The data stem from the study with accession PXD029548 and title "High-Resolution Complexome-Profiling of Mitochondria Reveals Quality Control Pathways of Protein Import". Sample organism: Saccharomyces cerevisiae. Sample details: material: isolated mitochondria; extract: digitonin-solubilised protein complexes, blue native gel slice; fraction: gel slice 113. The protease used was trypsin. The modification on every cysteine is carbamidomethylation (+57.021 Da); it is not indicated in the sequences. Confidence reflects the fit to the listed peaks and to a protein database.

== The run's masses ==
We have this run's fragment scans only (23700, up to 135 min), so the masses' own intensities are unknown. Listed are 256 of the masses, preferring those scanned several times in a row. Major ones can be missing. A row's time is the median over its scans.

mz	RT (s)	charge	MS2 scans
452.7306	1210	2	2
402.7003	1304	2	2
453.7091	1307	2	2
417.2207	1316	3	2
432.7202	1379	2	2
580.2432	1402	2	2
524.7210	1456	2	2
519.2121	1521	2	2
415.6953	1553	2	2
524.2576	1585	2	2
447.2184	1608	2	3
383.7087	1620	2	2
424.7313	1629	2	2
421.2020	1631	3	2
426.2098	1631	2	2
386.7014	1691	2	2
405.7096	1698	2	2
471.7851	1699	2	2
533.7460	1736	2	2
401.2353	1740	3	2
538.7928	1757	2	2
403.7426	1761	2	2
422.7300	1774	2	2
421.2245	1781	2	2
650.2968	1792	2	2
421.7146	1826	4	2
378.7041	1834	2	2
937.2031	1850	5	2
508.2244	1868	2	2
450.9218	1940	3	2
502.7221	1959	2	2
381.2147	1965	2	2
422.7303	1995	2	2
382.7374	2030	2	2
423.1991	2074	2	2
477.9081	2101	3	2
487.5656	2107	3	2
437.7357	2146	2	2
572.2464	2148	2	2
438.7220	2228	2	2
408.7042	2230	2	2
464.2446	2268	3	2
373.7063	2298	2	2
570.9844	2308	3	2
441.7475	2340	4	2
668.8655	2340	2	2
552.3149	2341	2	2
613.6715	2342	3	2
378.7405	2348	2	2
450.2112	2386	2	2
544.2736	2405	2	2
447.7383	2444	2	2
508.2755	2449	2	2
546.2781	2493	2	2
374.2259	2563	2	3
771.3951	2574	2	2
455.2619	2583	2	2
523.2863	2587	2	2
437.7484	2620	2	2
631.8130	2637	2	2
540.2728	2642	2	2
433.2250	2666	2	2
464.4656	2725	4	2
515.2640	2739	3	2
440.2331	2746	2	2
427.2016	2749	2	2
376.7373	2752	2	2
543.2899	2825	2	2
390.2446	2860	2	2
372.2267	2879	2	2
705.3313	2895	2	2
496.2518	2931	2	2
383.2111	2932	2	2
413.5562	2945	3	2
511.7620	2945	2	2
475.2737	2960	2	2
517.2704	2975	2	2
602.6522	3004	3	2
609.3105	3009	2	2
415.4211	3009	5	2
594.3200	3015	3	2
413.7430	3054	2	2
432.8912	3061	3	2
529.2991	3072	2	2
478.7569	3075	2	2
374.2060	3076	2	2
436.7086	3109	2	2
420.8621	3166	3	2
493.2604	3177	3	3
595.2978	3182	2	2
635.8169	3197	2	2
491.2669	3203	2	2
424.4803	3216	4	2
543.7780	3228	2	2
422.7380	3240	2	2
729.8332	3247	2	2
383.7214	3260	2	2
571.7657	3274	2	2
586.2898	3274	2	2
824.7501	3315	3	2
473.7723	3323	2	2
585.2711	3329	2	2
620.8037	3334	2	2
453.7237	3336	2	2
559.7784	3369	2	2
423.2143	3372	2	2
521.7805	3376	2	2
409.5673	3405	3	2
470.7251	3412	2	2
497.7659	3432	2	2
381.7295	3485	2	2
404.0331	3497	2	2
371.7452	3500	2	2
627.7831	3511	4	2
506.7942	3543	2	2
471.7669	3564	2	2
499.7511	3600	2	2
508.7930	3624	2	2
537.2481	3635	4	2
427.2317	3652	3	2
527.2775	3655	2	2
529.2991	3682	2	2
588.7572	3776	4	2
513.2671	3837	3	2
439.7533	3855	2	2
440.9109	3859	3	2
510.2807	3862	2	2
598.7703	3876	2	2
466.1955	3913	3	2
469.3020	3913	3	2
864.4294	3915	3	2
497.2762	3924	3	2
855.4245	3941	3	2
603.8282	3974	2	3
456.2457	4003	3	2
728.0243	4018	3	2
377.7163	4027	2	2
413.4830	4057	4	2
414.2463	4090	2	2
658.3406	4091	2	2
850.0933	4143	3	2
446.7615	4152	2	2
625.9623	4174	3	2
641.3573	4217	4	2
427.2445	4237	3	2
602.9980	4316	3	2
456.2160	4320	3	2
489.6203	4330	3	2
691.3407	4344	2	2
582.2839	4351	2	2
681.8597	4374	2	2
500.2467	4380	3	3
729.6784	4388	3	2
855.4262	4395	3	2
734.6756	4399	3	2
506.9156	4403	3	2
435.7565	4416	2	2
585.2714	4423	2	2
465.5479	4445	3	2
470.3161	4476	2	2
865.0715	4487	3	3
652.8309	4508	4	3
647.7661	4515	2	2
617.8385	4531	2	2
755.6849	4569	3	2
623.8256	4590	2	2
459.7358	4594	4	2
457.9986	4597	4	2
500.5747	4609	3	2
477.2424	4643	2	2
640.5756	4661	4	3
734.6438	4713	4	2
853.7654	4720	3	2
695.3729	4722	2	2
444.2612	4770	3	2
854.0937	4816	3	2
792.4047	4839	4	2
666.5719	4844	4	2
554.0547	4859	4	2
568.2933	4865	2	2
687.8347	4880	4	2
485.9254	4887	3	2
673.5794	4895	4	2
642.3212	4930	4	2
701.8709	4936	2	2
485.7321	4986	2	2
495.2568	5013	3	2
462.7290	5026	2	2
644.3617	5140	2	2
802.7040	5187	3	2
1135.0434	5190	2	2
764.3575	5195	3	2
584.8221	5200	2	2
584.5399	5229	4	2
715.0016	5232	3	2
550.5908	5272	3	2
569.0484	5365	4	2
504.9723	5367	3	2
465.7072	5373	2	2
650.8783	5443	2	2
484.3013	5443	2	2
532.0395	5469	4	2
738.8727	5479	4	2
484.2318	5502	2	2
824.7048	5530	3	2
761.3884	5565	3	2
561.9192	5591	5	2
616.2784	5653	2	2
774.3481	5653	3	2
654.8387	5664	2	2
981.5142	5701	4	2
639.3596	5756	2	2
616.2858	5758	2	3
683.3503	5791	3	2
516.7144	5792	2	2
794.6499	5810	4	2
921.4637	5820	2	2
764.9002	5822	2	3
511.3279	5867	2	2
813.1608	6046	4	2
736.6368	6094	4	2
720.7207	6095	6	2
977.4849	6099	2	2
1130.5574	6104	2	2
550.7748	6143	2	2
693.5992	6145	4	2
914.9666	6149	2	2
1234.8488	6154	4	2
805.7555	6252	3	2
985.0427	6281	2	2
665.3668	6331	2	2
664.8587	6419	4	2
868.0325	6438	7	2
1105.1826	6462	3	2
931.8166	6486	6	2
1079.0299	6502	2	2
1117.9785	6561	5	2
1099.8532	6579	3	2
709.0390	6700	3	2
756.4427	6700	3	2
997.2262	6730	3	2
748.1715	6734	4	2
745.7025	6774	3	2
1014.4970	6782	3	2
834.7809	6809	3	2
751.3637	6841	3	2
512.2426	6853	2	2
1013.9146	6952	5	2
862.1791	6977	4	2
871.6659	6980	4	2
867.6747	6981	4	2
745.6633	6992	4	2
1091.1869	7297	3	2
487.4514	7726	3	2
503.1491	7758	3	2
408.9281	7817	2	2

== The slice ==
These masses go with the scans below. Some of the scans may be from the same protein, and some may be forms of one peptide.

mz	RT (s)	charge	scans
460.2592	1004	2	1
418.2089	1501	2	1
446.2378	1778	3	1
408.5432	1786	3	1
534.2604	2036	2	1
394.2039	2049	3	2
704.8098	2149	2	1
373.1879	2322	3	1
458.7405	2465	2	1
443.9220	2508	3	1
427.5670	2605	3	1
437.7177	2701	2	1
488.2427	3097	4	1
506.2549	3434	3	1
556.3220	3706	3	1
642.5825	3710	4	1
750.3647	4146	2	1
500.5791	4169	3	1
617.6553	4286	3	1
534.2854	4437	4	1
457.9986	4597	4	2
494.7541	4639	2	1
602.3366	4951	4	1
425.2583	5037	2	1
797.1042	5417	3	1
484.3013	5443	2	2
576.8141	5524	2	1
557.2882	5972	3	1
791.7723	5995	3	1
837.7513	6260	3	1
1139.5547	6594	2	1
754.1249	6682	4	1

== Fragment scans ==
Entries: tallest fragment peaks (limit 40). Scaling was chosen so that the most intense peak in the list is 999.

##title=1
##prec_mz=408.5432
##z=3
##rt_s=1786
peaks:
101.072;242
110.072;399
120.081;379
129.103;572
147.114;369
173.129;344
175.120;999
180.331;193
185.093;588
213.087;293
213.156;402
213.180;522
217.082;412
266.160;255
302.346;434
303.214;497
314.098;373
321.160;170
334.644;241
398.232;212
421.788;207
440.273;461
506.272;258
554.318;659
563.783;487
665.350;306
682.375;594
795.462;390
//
Sequences that fit:
1. PDSELQNHKR 99%
Assigned peaks:
175.12	y_1 +R
303.21	y_2 +K
440.27	y_3 +H
554.32	y_4 +N
682.38	y_5 +Q
795.46	y_6 +L
398.23	y_6++
506.27	y_8++ +SE
563.78	y_9++ +D
213.09	b_2 +PD
665.35	y_5-NH3
185.09	a_2
217.08	internal SE
266.16	internal HK
101.07	imm Q
110.07	imm H

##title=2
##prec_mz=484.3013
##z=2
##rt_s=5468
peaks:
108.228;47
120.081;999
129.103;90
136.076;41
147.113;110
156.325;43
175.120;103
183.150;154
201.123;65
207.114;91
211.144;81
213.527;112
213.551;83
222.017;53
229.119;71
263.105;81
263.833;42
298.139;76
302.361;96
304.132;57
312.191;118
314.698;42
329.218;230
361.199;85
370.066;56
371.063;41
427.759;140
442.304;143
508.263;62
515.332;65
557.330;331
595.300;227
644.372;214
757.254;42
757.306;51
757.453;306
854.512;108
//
Sequences that fit:
1. LPLENLLR 99%
Assigned peaks:
175.12	y_1 +R
515.33	y_4 +NLL
644.37	y_5 +E
757.45	y_6 +L
854.51	y_7 +P
427.76	y_7++
211.14	b_2 +LP
183.15	a_2

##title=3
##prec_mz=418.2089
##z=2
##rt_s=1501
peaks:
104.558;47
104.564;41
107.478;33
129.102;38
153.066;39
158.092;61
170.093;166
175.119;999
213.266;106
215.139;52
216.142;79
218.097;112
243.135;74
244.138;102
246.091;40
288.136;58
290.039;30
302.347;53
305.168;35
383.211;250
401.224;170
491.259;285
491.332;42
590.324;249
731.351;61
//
Sequences that fit:
1. NMVTNTR 90%
Assigned peaks:
175.12	y_1 +R
491.26	y_4 +TNT
590.32	y_5 +V
246.09	b_2 +NM
158.09	y_1-NH3
218.10	a_2

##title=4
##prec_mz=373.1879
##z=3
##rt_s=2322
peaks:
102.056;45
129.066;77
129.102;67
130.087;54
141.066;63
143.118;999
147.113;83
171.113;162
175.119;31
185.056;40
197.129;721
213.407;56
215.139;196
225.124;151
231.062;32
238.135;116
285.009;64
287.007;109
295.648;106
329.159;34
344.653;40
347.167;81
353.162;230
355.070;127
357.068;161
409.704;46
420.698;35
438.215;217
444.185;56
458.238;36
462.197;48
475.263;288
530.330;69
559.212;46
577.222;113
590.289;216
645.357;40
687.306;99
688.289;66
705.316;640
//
Sequences that fit:
1. ELGIDDGRDK 99%
Assigned peaks:
147.11	y_1 +K
475.26	y_4 +GRD
238.14	y_4++
590.29	y_5 +D
295.65	y_5++
705.32	y_6 +D
353.16	y_6++
409.70	y_7++ +I
438.22	y_8++ +G
129.10	y_1-H2O
130.09	y_1-NH3
458.24	y_4-NH3
687.31	y_6-H2O
688.29	y_6-NH3
225.12	b_2-H2O
102.06	a_1
215.14	a_2
143.12	internal LG-CO
171.11	internal LG
231.06	internal DD
329.16	internal DGR
444.19	internal DDGR

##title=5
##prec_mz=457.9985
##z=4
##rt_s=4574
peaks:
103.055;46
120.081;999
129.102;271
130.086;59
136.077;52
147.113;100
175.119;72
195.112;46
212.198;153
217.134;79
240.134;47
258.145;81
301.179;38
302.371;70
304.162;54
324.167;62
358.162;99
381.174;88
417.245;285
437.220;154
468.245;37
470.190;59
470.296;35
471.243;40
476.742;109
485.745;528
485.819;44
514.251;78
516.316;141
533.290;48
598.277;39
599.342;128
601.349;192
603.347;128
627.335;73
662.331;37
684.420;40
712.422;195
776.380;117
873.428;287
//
Sequences that fit:
1. IKIDELFPPNEEKEK 99%
Assigned peaks:
147.11	y_1 +K
533.29	y_4 +EKE
662.33	y_5 +E
776.38	y_6 +N
873.43	y_7 +P
437.22	y_7++
485.75	y_8++ +P
324.17	y_8+++
470.30	b_4
599.34	b_5 +E
712.42	b_6 +L
129.10	y_1-H2O
130.09	y_1-NH3
258.15	y_2-H2O
476.74	y_8-H2O++
195.11	internal PP
358.16	internal IDE
470.19	internal PNEE
471.24	internal IDEL
120.08	imm F

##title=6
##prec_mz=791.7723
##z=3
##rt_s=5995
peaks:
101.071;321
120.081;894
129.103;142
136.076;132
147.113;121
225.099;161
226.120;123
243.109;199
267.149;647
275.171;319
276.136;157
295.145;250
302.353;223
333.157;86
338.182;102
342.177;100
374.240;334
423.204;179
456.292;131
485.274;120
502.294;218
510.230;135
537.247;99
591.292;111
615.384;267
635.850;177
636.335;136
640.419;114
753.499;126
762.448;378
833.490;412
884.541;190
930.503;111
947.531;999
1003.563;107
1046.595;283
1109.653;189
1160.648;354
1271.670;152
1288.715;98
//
Sequences that fit:
1. (pyro)-QKPPKDVPEVYPQMLALPIAR 90%
Assigned peaks:
456.29	y_4
640.42	y_6 +AL
753.50	y_7 +L
884.54	y_8 +M
1109.65	y_10 +PQ
101.07	imm Q
136.08	imm Y

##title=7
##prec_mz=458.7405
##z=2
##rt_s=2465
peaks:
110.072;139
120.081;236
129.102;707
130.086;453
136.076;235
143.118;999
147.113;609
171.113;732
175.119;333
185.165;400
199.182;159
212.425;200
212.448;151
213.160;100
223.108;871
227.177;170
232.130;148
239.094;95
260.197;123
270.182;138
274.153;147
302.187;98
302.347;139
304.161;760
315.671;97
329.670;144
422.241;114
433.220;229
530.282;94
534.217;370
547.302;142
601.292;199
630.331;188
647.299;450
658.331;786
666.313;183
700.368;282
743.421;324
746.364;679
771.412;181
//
Sequences that fit:
1. AVVIS(fo)DER 90%
Assigned peaks:
175.12	y_1 +R
304.16	y_2 +E
534.22	y_4 +S(fo)D
647.30	y_5 +I
746.36	y_6 +V
171.11	b_2 +AV
270.18	b_3 +V
143.12	a_2

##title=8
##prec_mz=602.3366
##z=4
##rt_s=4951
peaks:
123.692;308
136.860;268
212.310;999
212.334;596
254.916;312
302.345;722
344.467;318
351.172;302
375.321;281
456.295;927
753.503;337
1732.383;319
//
Sequences that fit:
1. QKPPKDVPEVYPQM(ox)LALPIAR 60%
2. other 40%
Assigned peaks:
456.30	y_4
753.50	y_7 +LAL

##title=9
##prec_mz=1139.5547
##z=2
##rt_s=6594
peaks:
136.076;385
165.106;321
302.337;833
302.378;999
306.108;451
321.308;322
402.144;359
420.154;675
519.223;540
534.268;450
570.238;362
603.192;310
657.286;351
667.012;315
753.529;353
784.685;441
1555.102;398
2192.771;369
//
Sequences that fit:
1. (fo)-NYNVSLVNVLNLEDEPFDR 40%
2. other 60%
Assigned peaks:
534.27	y_4
306.11	b_2 +(fo)-NY
420.15	b_3 +N
519.22	b_4 +V
402.14	b_3-H2O
136.08	imm Y

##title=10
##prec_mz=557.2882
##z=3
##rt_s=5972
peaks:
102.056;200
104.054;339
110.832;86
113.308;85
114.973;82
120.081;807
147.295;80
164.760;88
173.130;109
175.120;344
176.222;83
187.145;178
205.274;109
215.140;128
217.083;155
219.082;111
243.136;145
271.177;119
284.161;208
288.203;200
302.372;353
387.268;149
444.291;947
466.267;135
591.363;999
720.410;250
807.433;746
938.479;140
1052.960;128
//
Sequences that fit:
1. LSTLETSMSEFGVIR 99%
Assigned peaks:
175.12	y_1 +R
288.20	y_2 +I
387.27	y_3 +V
444.29	y_4 +G
591.36	y_5 +F
720.41	y_6 +E
807.43	y_7 +S
938.48	y_8 +M
271.18	y_2-NH3
284.16	b_3-H2O
173.13	a_2
187.15	internal TL-CO
215.14	internal TL
217.08	internal SE
219.08	internal SM
243.14	internal LE
102.06	imm E
104.05	imm M
120.08	imm F

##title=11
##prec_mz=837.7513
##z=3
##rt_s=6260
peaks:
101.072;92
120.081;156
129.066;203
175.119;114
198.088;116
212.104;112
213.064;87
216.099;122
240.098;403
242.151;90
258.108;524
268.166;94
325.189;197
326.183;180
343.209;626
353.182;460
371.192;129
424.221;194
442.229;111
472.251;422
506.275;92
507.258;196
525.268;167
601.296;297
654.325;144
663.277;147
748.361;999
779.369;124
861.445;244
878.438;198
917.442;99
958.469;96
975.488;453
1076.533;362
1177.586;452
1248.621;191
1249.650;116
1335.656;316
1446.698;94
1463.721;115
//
Sequences that fit:
1. EQIATFSASIQSATTNIFEEPAR 99%
Assigned peaks:
175.12	y_1 +R
343.21	y_3 +PA
472.25	y_4 +E
601.30	y_5 +E
748.36	y_6 +F
861.45	y_7 +I
975.49	y_8 +N
1076.53	y_9 +T
1177.59	y_10 +T
1248.62	y_11 +A
1335.66	y_12 +S
1463.72	y_13 +Q
258.11	b_2 +EQ
371.19	b_3 +I
442.23	b_4 +A
326.18	y_3-NH3
958.47	y_8-NH3
240.10	b_2-H2O
353.18	b_3-H2O
424.22	b_4-H2O
525.27	b_5-H2O
917.44	b_9-H2O
198.09	internal QS-H2O
216.10	internal QS
242.15	internal QI
101.07	imm Q
120.08	imm F

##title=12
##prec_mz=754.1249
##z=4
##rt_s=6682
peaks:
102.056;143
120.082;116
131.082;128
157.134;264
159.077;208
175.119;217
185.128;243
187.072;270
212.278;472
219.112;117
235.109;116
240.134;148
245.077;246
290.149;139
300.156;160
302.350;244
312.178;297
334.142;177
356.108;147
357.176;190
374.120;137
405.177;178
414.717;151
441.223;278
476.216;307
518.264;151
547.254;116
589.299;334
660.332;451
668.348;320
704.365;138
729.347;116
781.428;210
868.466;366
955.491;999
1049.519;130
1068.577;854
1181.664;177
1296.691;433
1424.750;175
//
Sequences that fit:
1. LADFAAAVSAGEEDELQDILSSLNIEHR 99%
Assigned peaks:
175.12	y_1 +R
312.18	y_2 +H
441.22	y_3 +E
668.35	y_5 +NI
781.43	y_6 +L
868.47	y_7 +S
955.49	y_8 +S
1068.58	y_9 +L
1181.66	y_10 +I
1296.69	y_11 +D
1424.75	y_12 +Q
185.13	b_2 +LA
300.16	b_3 +D
518.26	b_5 +FA
589.30	b_6 +A
660.33	b_7 +A
704.37	y_12-NH3++
157.13	a_2
131.08	internal SA-CO
159.08	internal SA
187.07	internal AD
219.11	internal FA
245.08	internal ED
290.15	internal FAA
334.14	internal ADF
356.11	internal EED-H2O
357.18	internal LQD
374.12	internal EED
405.18	internal ADFA
102.06	imm E
120.08	imm F

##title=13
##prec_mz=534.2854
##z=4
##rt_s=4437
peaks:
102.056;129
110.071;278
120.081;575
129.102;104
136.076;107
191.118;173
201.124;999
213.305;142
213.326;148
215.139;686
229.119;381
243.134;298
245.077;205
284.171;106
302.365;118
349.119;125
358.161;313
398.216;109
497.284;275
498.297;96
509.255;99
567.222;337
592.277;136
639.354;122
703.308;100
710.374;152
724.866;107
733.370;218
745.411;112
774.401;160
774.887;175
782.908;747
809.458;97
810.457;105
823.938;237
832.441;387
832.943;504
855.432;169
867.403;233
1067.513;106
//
Sequences that fit:
1. LEDIVVERIPDSELQNHK 99%
Assigned peaks:
284.17	y_2 +HK
398.22	y_3 +N
639.35	y_5 +LQ
855.43	y_7 +SE
1067.51	y_9 +PD
733.37	y_12++ +ERI
782.91	y_13++ +V
832.44	y_14++ +V
243.13	b_2 +LE
358.16	b_3 +D
129.10	y_1-H2O
724.87	y_12-NH3++
774.40	y_13-NH3++
215.14	a_2
201.12	internal DI-CO
229.12	internal DI
245.08	internal ED
102.06	imm E
110.07	imm H
832.94	y_14++ M+1

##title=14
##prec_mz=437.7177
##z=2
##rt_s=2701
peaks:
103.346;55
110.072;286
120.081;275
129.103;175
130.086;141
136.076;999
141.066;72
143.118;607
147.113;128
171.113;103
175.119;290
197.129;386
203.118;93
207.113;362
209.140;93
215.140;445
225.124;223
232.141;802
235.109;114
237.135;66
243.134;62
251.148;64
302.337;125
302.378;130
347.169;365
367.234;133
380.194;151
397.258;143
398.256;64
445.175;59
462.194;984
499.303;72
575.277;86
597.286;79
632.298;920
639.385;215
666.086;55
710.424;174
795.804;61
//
Compared with scan 4, the neutral mass is about 243.12 Da lighter. Moved by the same mass: scan 4's y_4 to 232.14 (y_2 here), y_5 to 347.17 (y_3 here), y_6 to 462.19 (y_4 here).
Sequences that fit:
1. ELGIDDGR 99%
Assigned peaks:
175.12	y_1 +R
232.14	y_2 +G
347.17	y_3 +D
462.19	y_4 +D
575.28	y_5 +I
632.30	y_6 +G
243.13	b_2 +EL
225.12	b_2-H2O
215.14	a_2
143.12	internal LG-CO
171.11	internal LG

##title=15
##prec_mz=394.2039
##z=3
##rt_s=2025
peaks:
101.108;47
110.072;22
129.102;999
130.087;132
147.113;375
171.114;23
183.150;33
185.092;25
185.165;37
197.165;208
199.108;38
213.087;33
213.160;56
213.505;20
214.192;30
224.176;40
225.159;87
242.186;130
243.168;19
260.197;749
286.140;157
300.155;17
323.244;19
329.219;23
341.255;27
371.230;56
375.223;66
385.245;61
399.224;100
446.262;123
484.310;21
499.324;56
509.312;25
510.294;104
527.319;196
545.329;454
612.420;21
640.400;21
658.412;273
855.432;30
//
Sequences that fit:
1. IPDSELQNHK 60%
2. other 40%
Assigned peaks:
147.11	y_1 +K
855.43	y_7
129.10	y_1-H2O
130.09	y_1-NH3
183.15	a_2
101.11	imm K
110.07	imm H
Further peaks fit a co-eluting peptide: KIVADLK (2+, m/z 393.76): b_2 242.19, y_2 260.20, b_3 341.26, y_3 375.22, y_4 446.26, b_5 527.32, y_5 545.33, b_6 640.40, y_6 658.41

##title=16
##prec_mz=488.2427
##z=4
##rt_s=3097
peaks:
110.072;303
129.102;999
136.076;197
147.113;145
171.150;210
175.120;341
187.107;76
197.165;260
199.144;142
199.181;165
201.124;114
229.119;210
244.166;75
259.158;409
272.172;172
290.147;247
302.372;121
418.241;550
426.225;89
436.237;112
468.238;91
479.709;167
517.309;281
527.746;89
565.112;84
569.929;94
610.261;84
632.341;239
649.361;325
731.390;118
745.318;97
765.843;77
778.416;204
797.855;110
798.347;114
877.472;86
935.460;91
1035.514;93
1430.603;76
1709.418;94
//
Sequences that fit:
1. KILDEDHYGM(ox)VDVKDR as its M+1 isotope 99%
Assigned peaks:
175.12	y_1 +R
290.15	y_2 +D
418.24	y_3 +K
517.31	y_4 +V
259.16	y_4++
632.34	y_5 +D
935.46	y_8 +GM(ox)V
468.24	y_8++
797.86	y_13++
569.93	y_14+++ +L
426.23	b_7++
436.24	y_8-CH4SO++
765.84	y_13-CH4SO++
527.75	b_9-NH3++
201.12	internal LD-CO
229.12	internal LD
110.07	imm H
136.08	imm Y

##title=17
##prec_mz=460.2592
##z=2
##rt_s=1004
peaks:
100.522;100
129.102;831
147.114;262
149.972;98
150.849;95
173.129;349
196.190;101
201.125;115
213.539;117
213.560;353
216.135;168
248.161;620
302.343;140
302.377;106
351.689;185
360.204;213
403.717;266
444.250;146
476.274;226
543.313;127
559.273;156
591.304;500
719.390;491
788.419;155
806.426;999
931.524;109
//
Sequences that fit:
1. ISKDVETK 99%
Assigned peaks:
147.11	y_1 +K
248.16	y_2 +T
476.27	y_4 +VE
591.30	y_5 +D
719.39	y_6 +K
360.20	y_6++
806.43	y_7 +S
403.72	y_7++
201.13	b_2 +IS
444.25	b_4 +KD
543.31	b_5 +V
129.10	y_1-H2O
351.69	y_6-NH3++
788.42	y_7-H2O
173.13	a_2
216.14	internal SK

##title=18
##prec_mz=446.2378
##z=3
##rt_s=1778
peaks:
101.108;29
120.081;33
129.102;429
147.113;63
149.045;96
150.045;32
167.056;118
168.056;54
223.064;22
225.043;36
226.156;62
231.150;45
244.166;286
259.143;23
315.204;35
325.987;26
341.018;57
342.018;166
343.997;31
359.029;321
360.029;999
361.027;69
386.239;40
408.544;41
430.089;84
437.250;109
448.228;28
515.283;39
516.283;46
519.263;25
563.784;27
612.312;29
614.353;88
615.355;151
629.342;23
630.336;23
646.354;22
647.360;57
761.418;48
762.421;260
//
Sequences that fit:
1. IPDSELQNHKR 60%
2. other 40%
Assigned peaks:
563.78	y_9++
612.31	y_10++ +P
408.54	y_10+++
101.11	imm K
Further peaks fit a co-eluting peptide: KFVEAAPK (2+, m/z 445.26): y_1 147.11, y_2 244.17, y_3 315.20, y_4 386.24, y_5 515.28, y_6 614.35, b_6 646.35, y_7 761.42

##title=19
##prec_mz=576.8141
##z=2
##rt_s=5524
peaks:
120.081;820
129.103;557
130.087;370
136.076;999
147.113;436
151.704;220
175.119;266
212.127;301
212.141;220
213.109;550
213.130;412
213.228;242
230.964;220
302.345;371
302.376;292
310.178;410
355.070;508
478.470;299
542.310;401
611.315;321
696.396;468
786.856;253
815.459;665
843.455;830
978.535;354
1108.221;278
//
Sequences that fit:
1. (fo)-RPLFPGFYK 75%
2. other 25%
Assigned peaks:
147.11	y_1 +K
310.18	y_2 +Y
611.32	y_5 +PGF
542.31	b_4
843.46	b_7 +PGF
129.10	y_1-H2O
130.09	y_1-NH3
815.46	a_7
120.08	imm F
136.08	imm Y

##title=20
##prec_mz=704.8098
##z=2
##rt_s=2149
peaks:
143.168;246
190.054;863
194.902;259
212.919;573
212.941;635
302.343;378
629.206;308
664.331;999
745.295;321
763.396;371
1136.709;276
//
Sequences that fit:
1. (ac)-M(ox)NNNNVTEATSR 90%
Assigned peaks:
664.33	y_6
763.40	y_7 +V
190.05	b_1 +(ac)-M(ox)
745.30	b_6
629.21	b_5-NH3

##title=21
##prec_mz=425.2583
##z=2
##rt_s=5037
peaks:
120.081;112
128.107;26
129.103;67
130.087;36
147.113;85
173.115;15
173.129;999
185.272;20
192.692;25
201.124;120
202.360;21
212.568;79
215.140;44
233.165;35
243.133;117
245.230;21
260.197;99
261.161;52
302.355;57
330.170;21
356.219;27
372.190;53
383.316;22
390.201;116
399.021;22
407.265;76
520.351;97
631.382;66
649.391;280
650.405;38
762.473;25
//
Sequences that fit:
1. SLELFIK 99%
Assigned peaks:
147.11	y_1 +K
260.20	y_2 +I
407.27	y_3 +F
520.35	y_4 +L
649.39	y_5 +E
762.47	y_6 +L
201.12	b_2 +SL
330.17	b_3 +E
129.10	y_1-H2O
130.09	y_1-NH3
631.38	y_5-H2O
173.13	a_2
215.14	internal LE-CO
233.17	internal LF-CO
243.13	internal LE
261.16	internal LF
356.22	internal LEL
372.19	internal ELF-H2O
390.20	internal ELF
120.08	imm F

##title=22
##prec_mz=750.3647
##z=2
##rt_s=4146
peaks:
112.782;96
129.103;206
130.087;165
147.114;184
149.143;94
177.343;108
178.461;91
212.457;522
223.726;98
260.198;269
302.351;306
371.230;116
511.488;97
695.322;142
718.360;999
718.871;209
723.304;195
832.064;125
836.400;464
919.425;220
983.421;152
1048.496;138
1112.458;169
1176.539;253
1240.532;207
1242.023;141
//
Sequences that fit:
1. (pyro)-QREYYLM(ox)EQLK 99%
Assigned peaks:
147.11	y_1 +K
260.20	y_2 +L
723.30	b_5
836.40	b_6 +L
983.42	b_7 +M(ox)
1112.46	b_8 +E
1240.53	b_9 +Q
129.10	y_1-H2O
130.09	y_1-NH3
371.23	y_3-NH3
1176.54	b_9-CH4SO
718.36	parent-CH4SO++

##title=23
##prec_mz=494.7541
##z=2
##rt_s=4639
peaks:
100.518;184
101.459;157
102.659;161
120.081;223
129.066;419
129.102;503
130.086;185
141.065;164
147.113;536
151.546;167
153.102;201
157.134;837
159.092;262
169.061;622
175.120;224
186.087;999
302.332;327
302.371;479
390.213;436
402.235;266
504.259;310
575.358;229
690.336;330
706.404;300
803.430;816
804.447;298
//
Sequences that fit:
1. GQLWNGWK 99%
Assigned peaks:
147.11	y_1 +K
390.21	y_3 +GW
504.26	y_4 +N
690.34	y_5 +W
803.43	y_6 +L
186.09	b_2 +GQ
129.10	y_1-H2O
130.09	y_1-NH3
169.06	b_2-NH3
159.09	imm W

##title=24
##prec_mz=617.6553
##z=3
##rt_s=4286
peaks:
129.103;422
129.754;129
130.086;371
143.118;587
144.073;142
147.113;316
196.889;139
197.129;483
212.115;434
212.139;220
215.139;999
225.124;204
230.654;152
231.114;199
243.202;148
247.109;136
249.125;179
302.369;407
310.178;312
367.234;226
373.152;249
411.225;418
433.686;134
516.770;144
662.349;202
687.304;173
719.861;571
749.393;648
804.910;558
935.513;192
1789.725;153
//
Against scan 4, this peptide measures about 733.40 Da heavier. Shared peaks include that scan's y_1. Shifted by that mass, divided by the ion's charge: that scan's y_5++ to 662.35 (y_11++ here), y_6++ to 719.86 (y_12++ here), y_8++ to 804.91 (y_14++ here).
Sequences that fit:
1. ELGIDDGRDKLIDTYK 90%
Assigned peaks:
147.11	y_1 +K
310.18	y_2 +Y
411.23	y_3 +T
662.35	y_11++
719.86	y_12++ +D
804.91	y_14++ +GI
129.10	y_1-H2O
130.09	y_1-NH3
225.12	b_2-H2O
215.14	a_2

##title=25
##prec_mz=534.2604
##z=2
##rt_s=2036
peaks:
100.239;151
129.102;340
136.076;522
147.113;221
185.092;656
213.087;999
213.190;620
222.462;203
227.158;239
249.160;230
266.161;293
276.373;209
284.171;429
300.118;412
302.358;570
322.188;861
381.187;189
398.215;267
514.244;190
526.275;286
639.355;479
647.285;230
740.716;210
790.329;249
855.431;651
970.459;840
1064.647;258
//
Compared with scan 1, this peptide measures about 156.10 Da lighter. The peaks in common include scan 1's b_2. Shifted by that mass: scan 1's y_2 to 147.11 (y_1 here), y_3 to 284.17 (y_2 here), y_4 to 398.22 (y_3 here), y_5 to 526.28 (y_4 here), y_6 to 639.36 (y_5 here).
Sequences that fit:
1. PDSELQNHK 99%
Assigned peaks:
147.11	y_1 +K
284.17	y_2 +H
398.22	y_3 +N
526.28	y_4 +Q
639.36	y_5 +L
855.43	y_7 +SE
970.46	y_8 +D
213.09	b_2 +PD
300.12	b_3 +S
129.10	y_1-H2O
266.16	y_2-H2O
381.19	y_3-NH3
185.09	a_2

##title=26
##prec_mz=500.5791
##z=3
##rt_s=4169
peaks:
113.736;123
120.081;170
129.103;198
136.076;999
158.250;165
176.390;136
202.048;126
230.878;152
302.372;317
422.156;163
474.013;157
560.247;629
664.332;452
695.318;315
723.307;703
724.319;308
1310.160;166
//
Sequences that fit:
1. (pyro)-QREYYLM(ox)EQLK 90%
Assigned peaks:
664.33	y_5
560.25	b_4
723.31	b_5 +Y
129.10	y_1-H2O
695.32	a_5
136.08	imm Y

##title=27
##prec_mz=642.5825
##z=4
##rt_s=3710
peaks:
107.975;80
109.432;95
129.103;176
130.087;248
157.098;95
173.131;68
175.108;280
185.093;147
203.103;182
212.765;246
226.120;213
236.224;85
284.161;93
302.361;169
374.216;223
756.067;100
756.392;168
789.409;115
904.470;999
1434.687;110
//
Sequences that fit:
1. TTVDTNKPQAPIILRDEEGDGAAR 60%
2. other 40%
Assigned peaks:
374.22	y_4
756.39	y_14++
904.47	y_17++ +PQA
203.10	b_2 +TT
185.09	b_2-H2O
284.16	b_3-H2O
175.11	a_2
226.12	internal PQ

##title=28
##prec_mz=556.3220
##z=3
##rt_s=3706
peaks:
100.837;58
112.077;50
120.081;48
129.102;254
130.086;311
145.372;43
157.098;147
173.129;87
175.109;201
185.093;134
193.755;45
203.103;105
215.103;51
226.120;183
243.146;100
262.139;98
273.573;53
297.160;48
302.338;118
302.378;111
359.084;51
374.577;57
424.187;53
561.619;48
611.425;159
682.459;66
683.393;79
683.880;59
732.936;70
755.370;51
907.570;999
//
Sequences that fit:
1. TTVDTNKPQAPIILR 90%
Assigned peaks:
611.43	y_5
682.46	y_6 +A
907.57	y_8 +PQ
683.39	y_12++
732.94	y_13++ +V
203.10	b_2 +TT
185.09	b_2-H2O
175.11	a_2
215.10	internal VD
226.12	internal PQ
243.15	internal NK

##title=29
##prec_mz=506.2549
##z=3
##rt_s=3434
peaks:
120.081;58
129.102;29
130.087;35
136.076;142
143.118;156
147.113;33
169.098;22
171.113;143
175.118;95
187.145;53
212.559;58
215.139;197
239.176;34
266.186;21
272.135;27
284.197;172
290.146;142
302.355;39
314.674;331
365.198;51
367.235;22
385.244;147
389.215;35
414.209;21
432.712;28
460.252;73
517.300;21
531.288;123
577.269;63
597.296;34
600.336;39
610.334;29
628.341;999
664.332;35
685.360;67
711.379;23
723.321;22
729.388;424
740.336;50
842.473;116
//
Against scan 26, this peptide measures about 17.03 Da heavier. Shared peaks include that scan's y_5. Moved by the same mass: scan 26's b_4 to 577.27, b_5 to 740.34.
Sequences that fit:
1. QREYYLM(ox)EQLK 90%
Assigned peaks:
147.11	y_1 +K
517.30	y_4 +EQL
664.33	y_5 +M(ox)
389.22	y_6++ +L
414.21	b_3 +QRE
577.27	b_4 +Y
740.34	b_5 +Y
129.10	y_1-H2O
130.09	y_1-NH3
600.34	y_5-CH4SO
136.08	imm Y

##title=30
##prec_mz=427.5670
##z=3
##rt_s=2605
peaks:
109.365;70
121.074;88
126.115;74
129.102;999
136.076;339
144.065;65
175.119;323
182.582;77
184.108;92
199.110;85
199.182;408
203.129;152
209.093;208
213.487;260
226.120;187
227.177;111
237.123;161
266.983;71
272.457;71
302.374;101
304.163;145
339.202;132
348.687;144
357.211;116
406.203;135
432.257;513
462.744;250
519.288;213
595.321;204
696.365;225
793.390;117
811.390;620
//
Sequences that fit:
1. DKLIDTYKER 99%
Assigned peaks:
175.12	y_1 +R
304.16	y_2 +E
432.26	y_3 +K
595.32	y_4 +Y
696.37	y_5 +T
348.69	y_5++
811.39	y_6 +D
406.20	y_6++
462.74	y_7++ +I
519.29	y_8++ +L
357.21	b_3 +DKL
793.39	y_6-H2O
226.12	b_2-H2O
339.20	b_3-H2O
199.18	internal LI-CO
227.18	internal LI
136.08	imm Y

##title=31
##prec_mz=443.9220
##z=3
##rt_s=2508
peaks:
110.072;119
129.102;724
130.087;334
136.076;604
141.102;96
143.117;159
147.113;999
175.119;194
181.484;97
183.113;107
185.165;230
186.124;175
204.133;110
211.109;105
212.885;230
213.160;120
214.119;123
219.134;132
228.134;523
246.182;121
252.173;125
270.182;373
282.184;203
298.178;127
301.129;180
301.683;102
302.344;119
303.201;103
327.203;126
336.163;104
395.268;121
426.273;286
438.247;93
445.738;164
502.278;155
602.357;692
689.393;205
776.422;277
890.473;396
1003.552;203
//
Sequences that fit:
1. LNVINSSPTTKR 99%
Assigned peaks:
175.12	y_1 +R
602.36	y_5
301.68	y_5++
689.39	y_6 +S
776.42	y_7 +S
890.47	y_8 +N
445.74	y_8++
1003.55	y_9 +I
502.28	y_9++
228.13	b_2 +LN
327.20	b_3 +V
211.11	b_2-NH3
438.25	parent-NH3+++

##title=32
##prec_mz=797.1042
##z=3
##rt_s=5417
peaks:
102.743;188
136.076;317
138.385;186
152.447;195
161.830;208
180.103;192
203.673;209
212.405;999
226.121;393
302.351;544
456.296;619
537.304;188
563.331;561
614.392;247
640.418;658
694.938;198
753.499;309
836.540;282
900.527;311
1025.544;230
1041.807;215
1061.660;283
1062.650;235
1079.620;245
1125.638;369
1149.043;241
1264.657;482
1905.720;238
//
Against scan 6, the neutral mass is about 16.00 Da heavier. Recurring here: scan 6's y_4, y_6 and y_7. Moved by the same mass: that scan's y_8 to 900.53, y_10 to 1125.64.
Sequences that fit:
1. (pyro)-QKPPKDVPEVYPQM(ox)LALPIAR 90%
Assigned peaks:
456.30	y_4
640.42	y_6 +AL
753.50	y_7 +L
900.53	y_8 +M(ox)
1125.64	y_10 +PQ
563.33	y_10++
1264.66	b_11
836.54	y_8-CH4SO
537.30	internal PPKDV
136.08	imm Y

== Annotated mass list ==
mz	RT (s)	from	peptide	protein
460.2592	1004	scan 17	ISKDVETK	PIM1
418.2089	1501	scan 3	NMVTNTR	UGO1
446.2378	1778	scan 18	IPDSELQNHKR (uncertain)	a variant or close relative of PIM1, if the peptide is right
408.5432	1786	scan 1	PDSELQNHKR	a variant or close relative of PIM1
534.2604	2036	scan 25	PDSELQNHK	a variant or close relative of PIM1
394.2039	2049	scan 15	IPDSELQNHK (uncertain)	a variant or close relative of PIM1, if the peptide is right
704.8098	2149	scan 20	(ac)-M(ox)NNNNVTEATSR	UGO1
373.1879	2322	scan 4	ELGIDDGRDK	PIM1
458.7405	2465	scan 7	AVVIS(fo)DER	PIM1
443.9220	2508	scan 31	LNVINSSPTTKR	UGO1
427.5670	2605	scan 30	DKLIDTYKER	PIM1
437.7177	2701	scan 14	ELGIDDGR	PIM1
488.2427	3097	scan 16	KILDEDHYGM(ox)VDVKDR as its M+1 isotope	PIM1
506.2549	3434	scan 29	QREYYLM(ox)EQLK	PIM1
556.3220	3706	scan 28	TTVDTNKPQAPIILR	UGO1
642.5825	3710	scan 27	TTVDTNKPQAPIILRDEEGDGAAR (uncertain)	UGO1, if the peptide is right
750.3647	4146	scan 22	(pyro)-QREYYLM(ox)EQLK	PIM1
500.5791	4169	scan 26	(pyro)-QREYYLM(ox)EQLK	PIM1
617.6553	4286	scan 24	ELGIDDGRDKLIDTYK	PIM1
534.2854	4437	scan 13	LEDIVVERIPDSELQNHK	a variant or close relative of PIM1
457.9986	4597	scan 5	IKIDELFPPNEEKEK	PIM1
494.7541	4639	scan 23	GQLWNGWK	UGO1
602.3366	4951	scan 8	QKPPKDVPEVYPQM(ox)LALPIAR (uncertain)	PIM1, if the peptide is right
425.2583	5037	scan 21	SLELFIK	UGO1
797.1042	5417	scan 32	(pyro)-QKPPKDVPEVYPQM(ox)LALPIAR	PIM1
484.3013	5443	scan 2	LPLENLLR	UGO1
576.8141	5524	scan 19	(fo)-RPLFPGFYK (uncertain)	PIM1, if the peptide is right
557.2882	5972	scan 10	LSTLETSMSEFGVIR	PIM1
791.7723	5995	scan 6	(pyro)-QKPPKDVPEVYPQMLALPIAR	PIM1
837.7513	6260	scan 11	EQIATFSASIQSATTNIFEEPAR	PIM1
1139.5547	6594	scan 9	(fo)-NYNVSLVNVLNLEDEPFDR (only a guess)	PIM1, if the peptide is right
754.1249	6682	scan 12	LADFAAAVSAGEEDELQDILSSLNIEHR	PIM1

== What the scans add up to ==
- Scans 1, 4, 5, 6, 7, 10, 11, 12, 13, 14, 16, 17, 22, 24, 25, 26, 29, 30 and 32: 16 peptides of Lon protease homolog, mitochondrial (PIM1, P36775) or of its close relatives. Scans 8, 9, 15, 18 and 19 may belong here too.
- Scans 2, 3, 20, 21, 23, 28 and 31: 7 peptides of Mitochondrial fusion and transport protein UGO1 (UGO1, Q03327). These scans cover residues 1-12, 50-61, 150-164, 335-341, 409-423 and 468-475 of its 502 residues. Scan 27 may belong here too.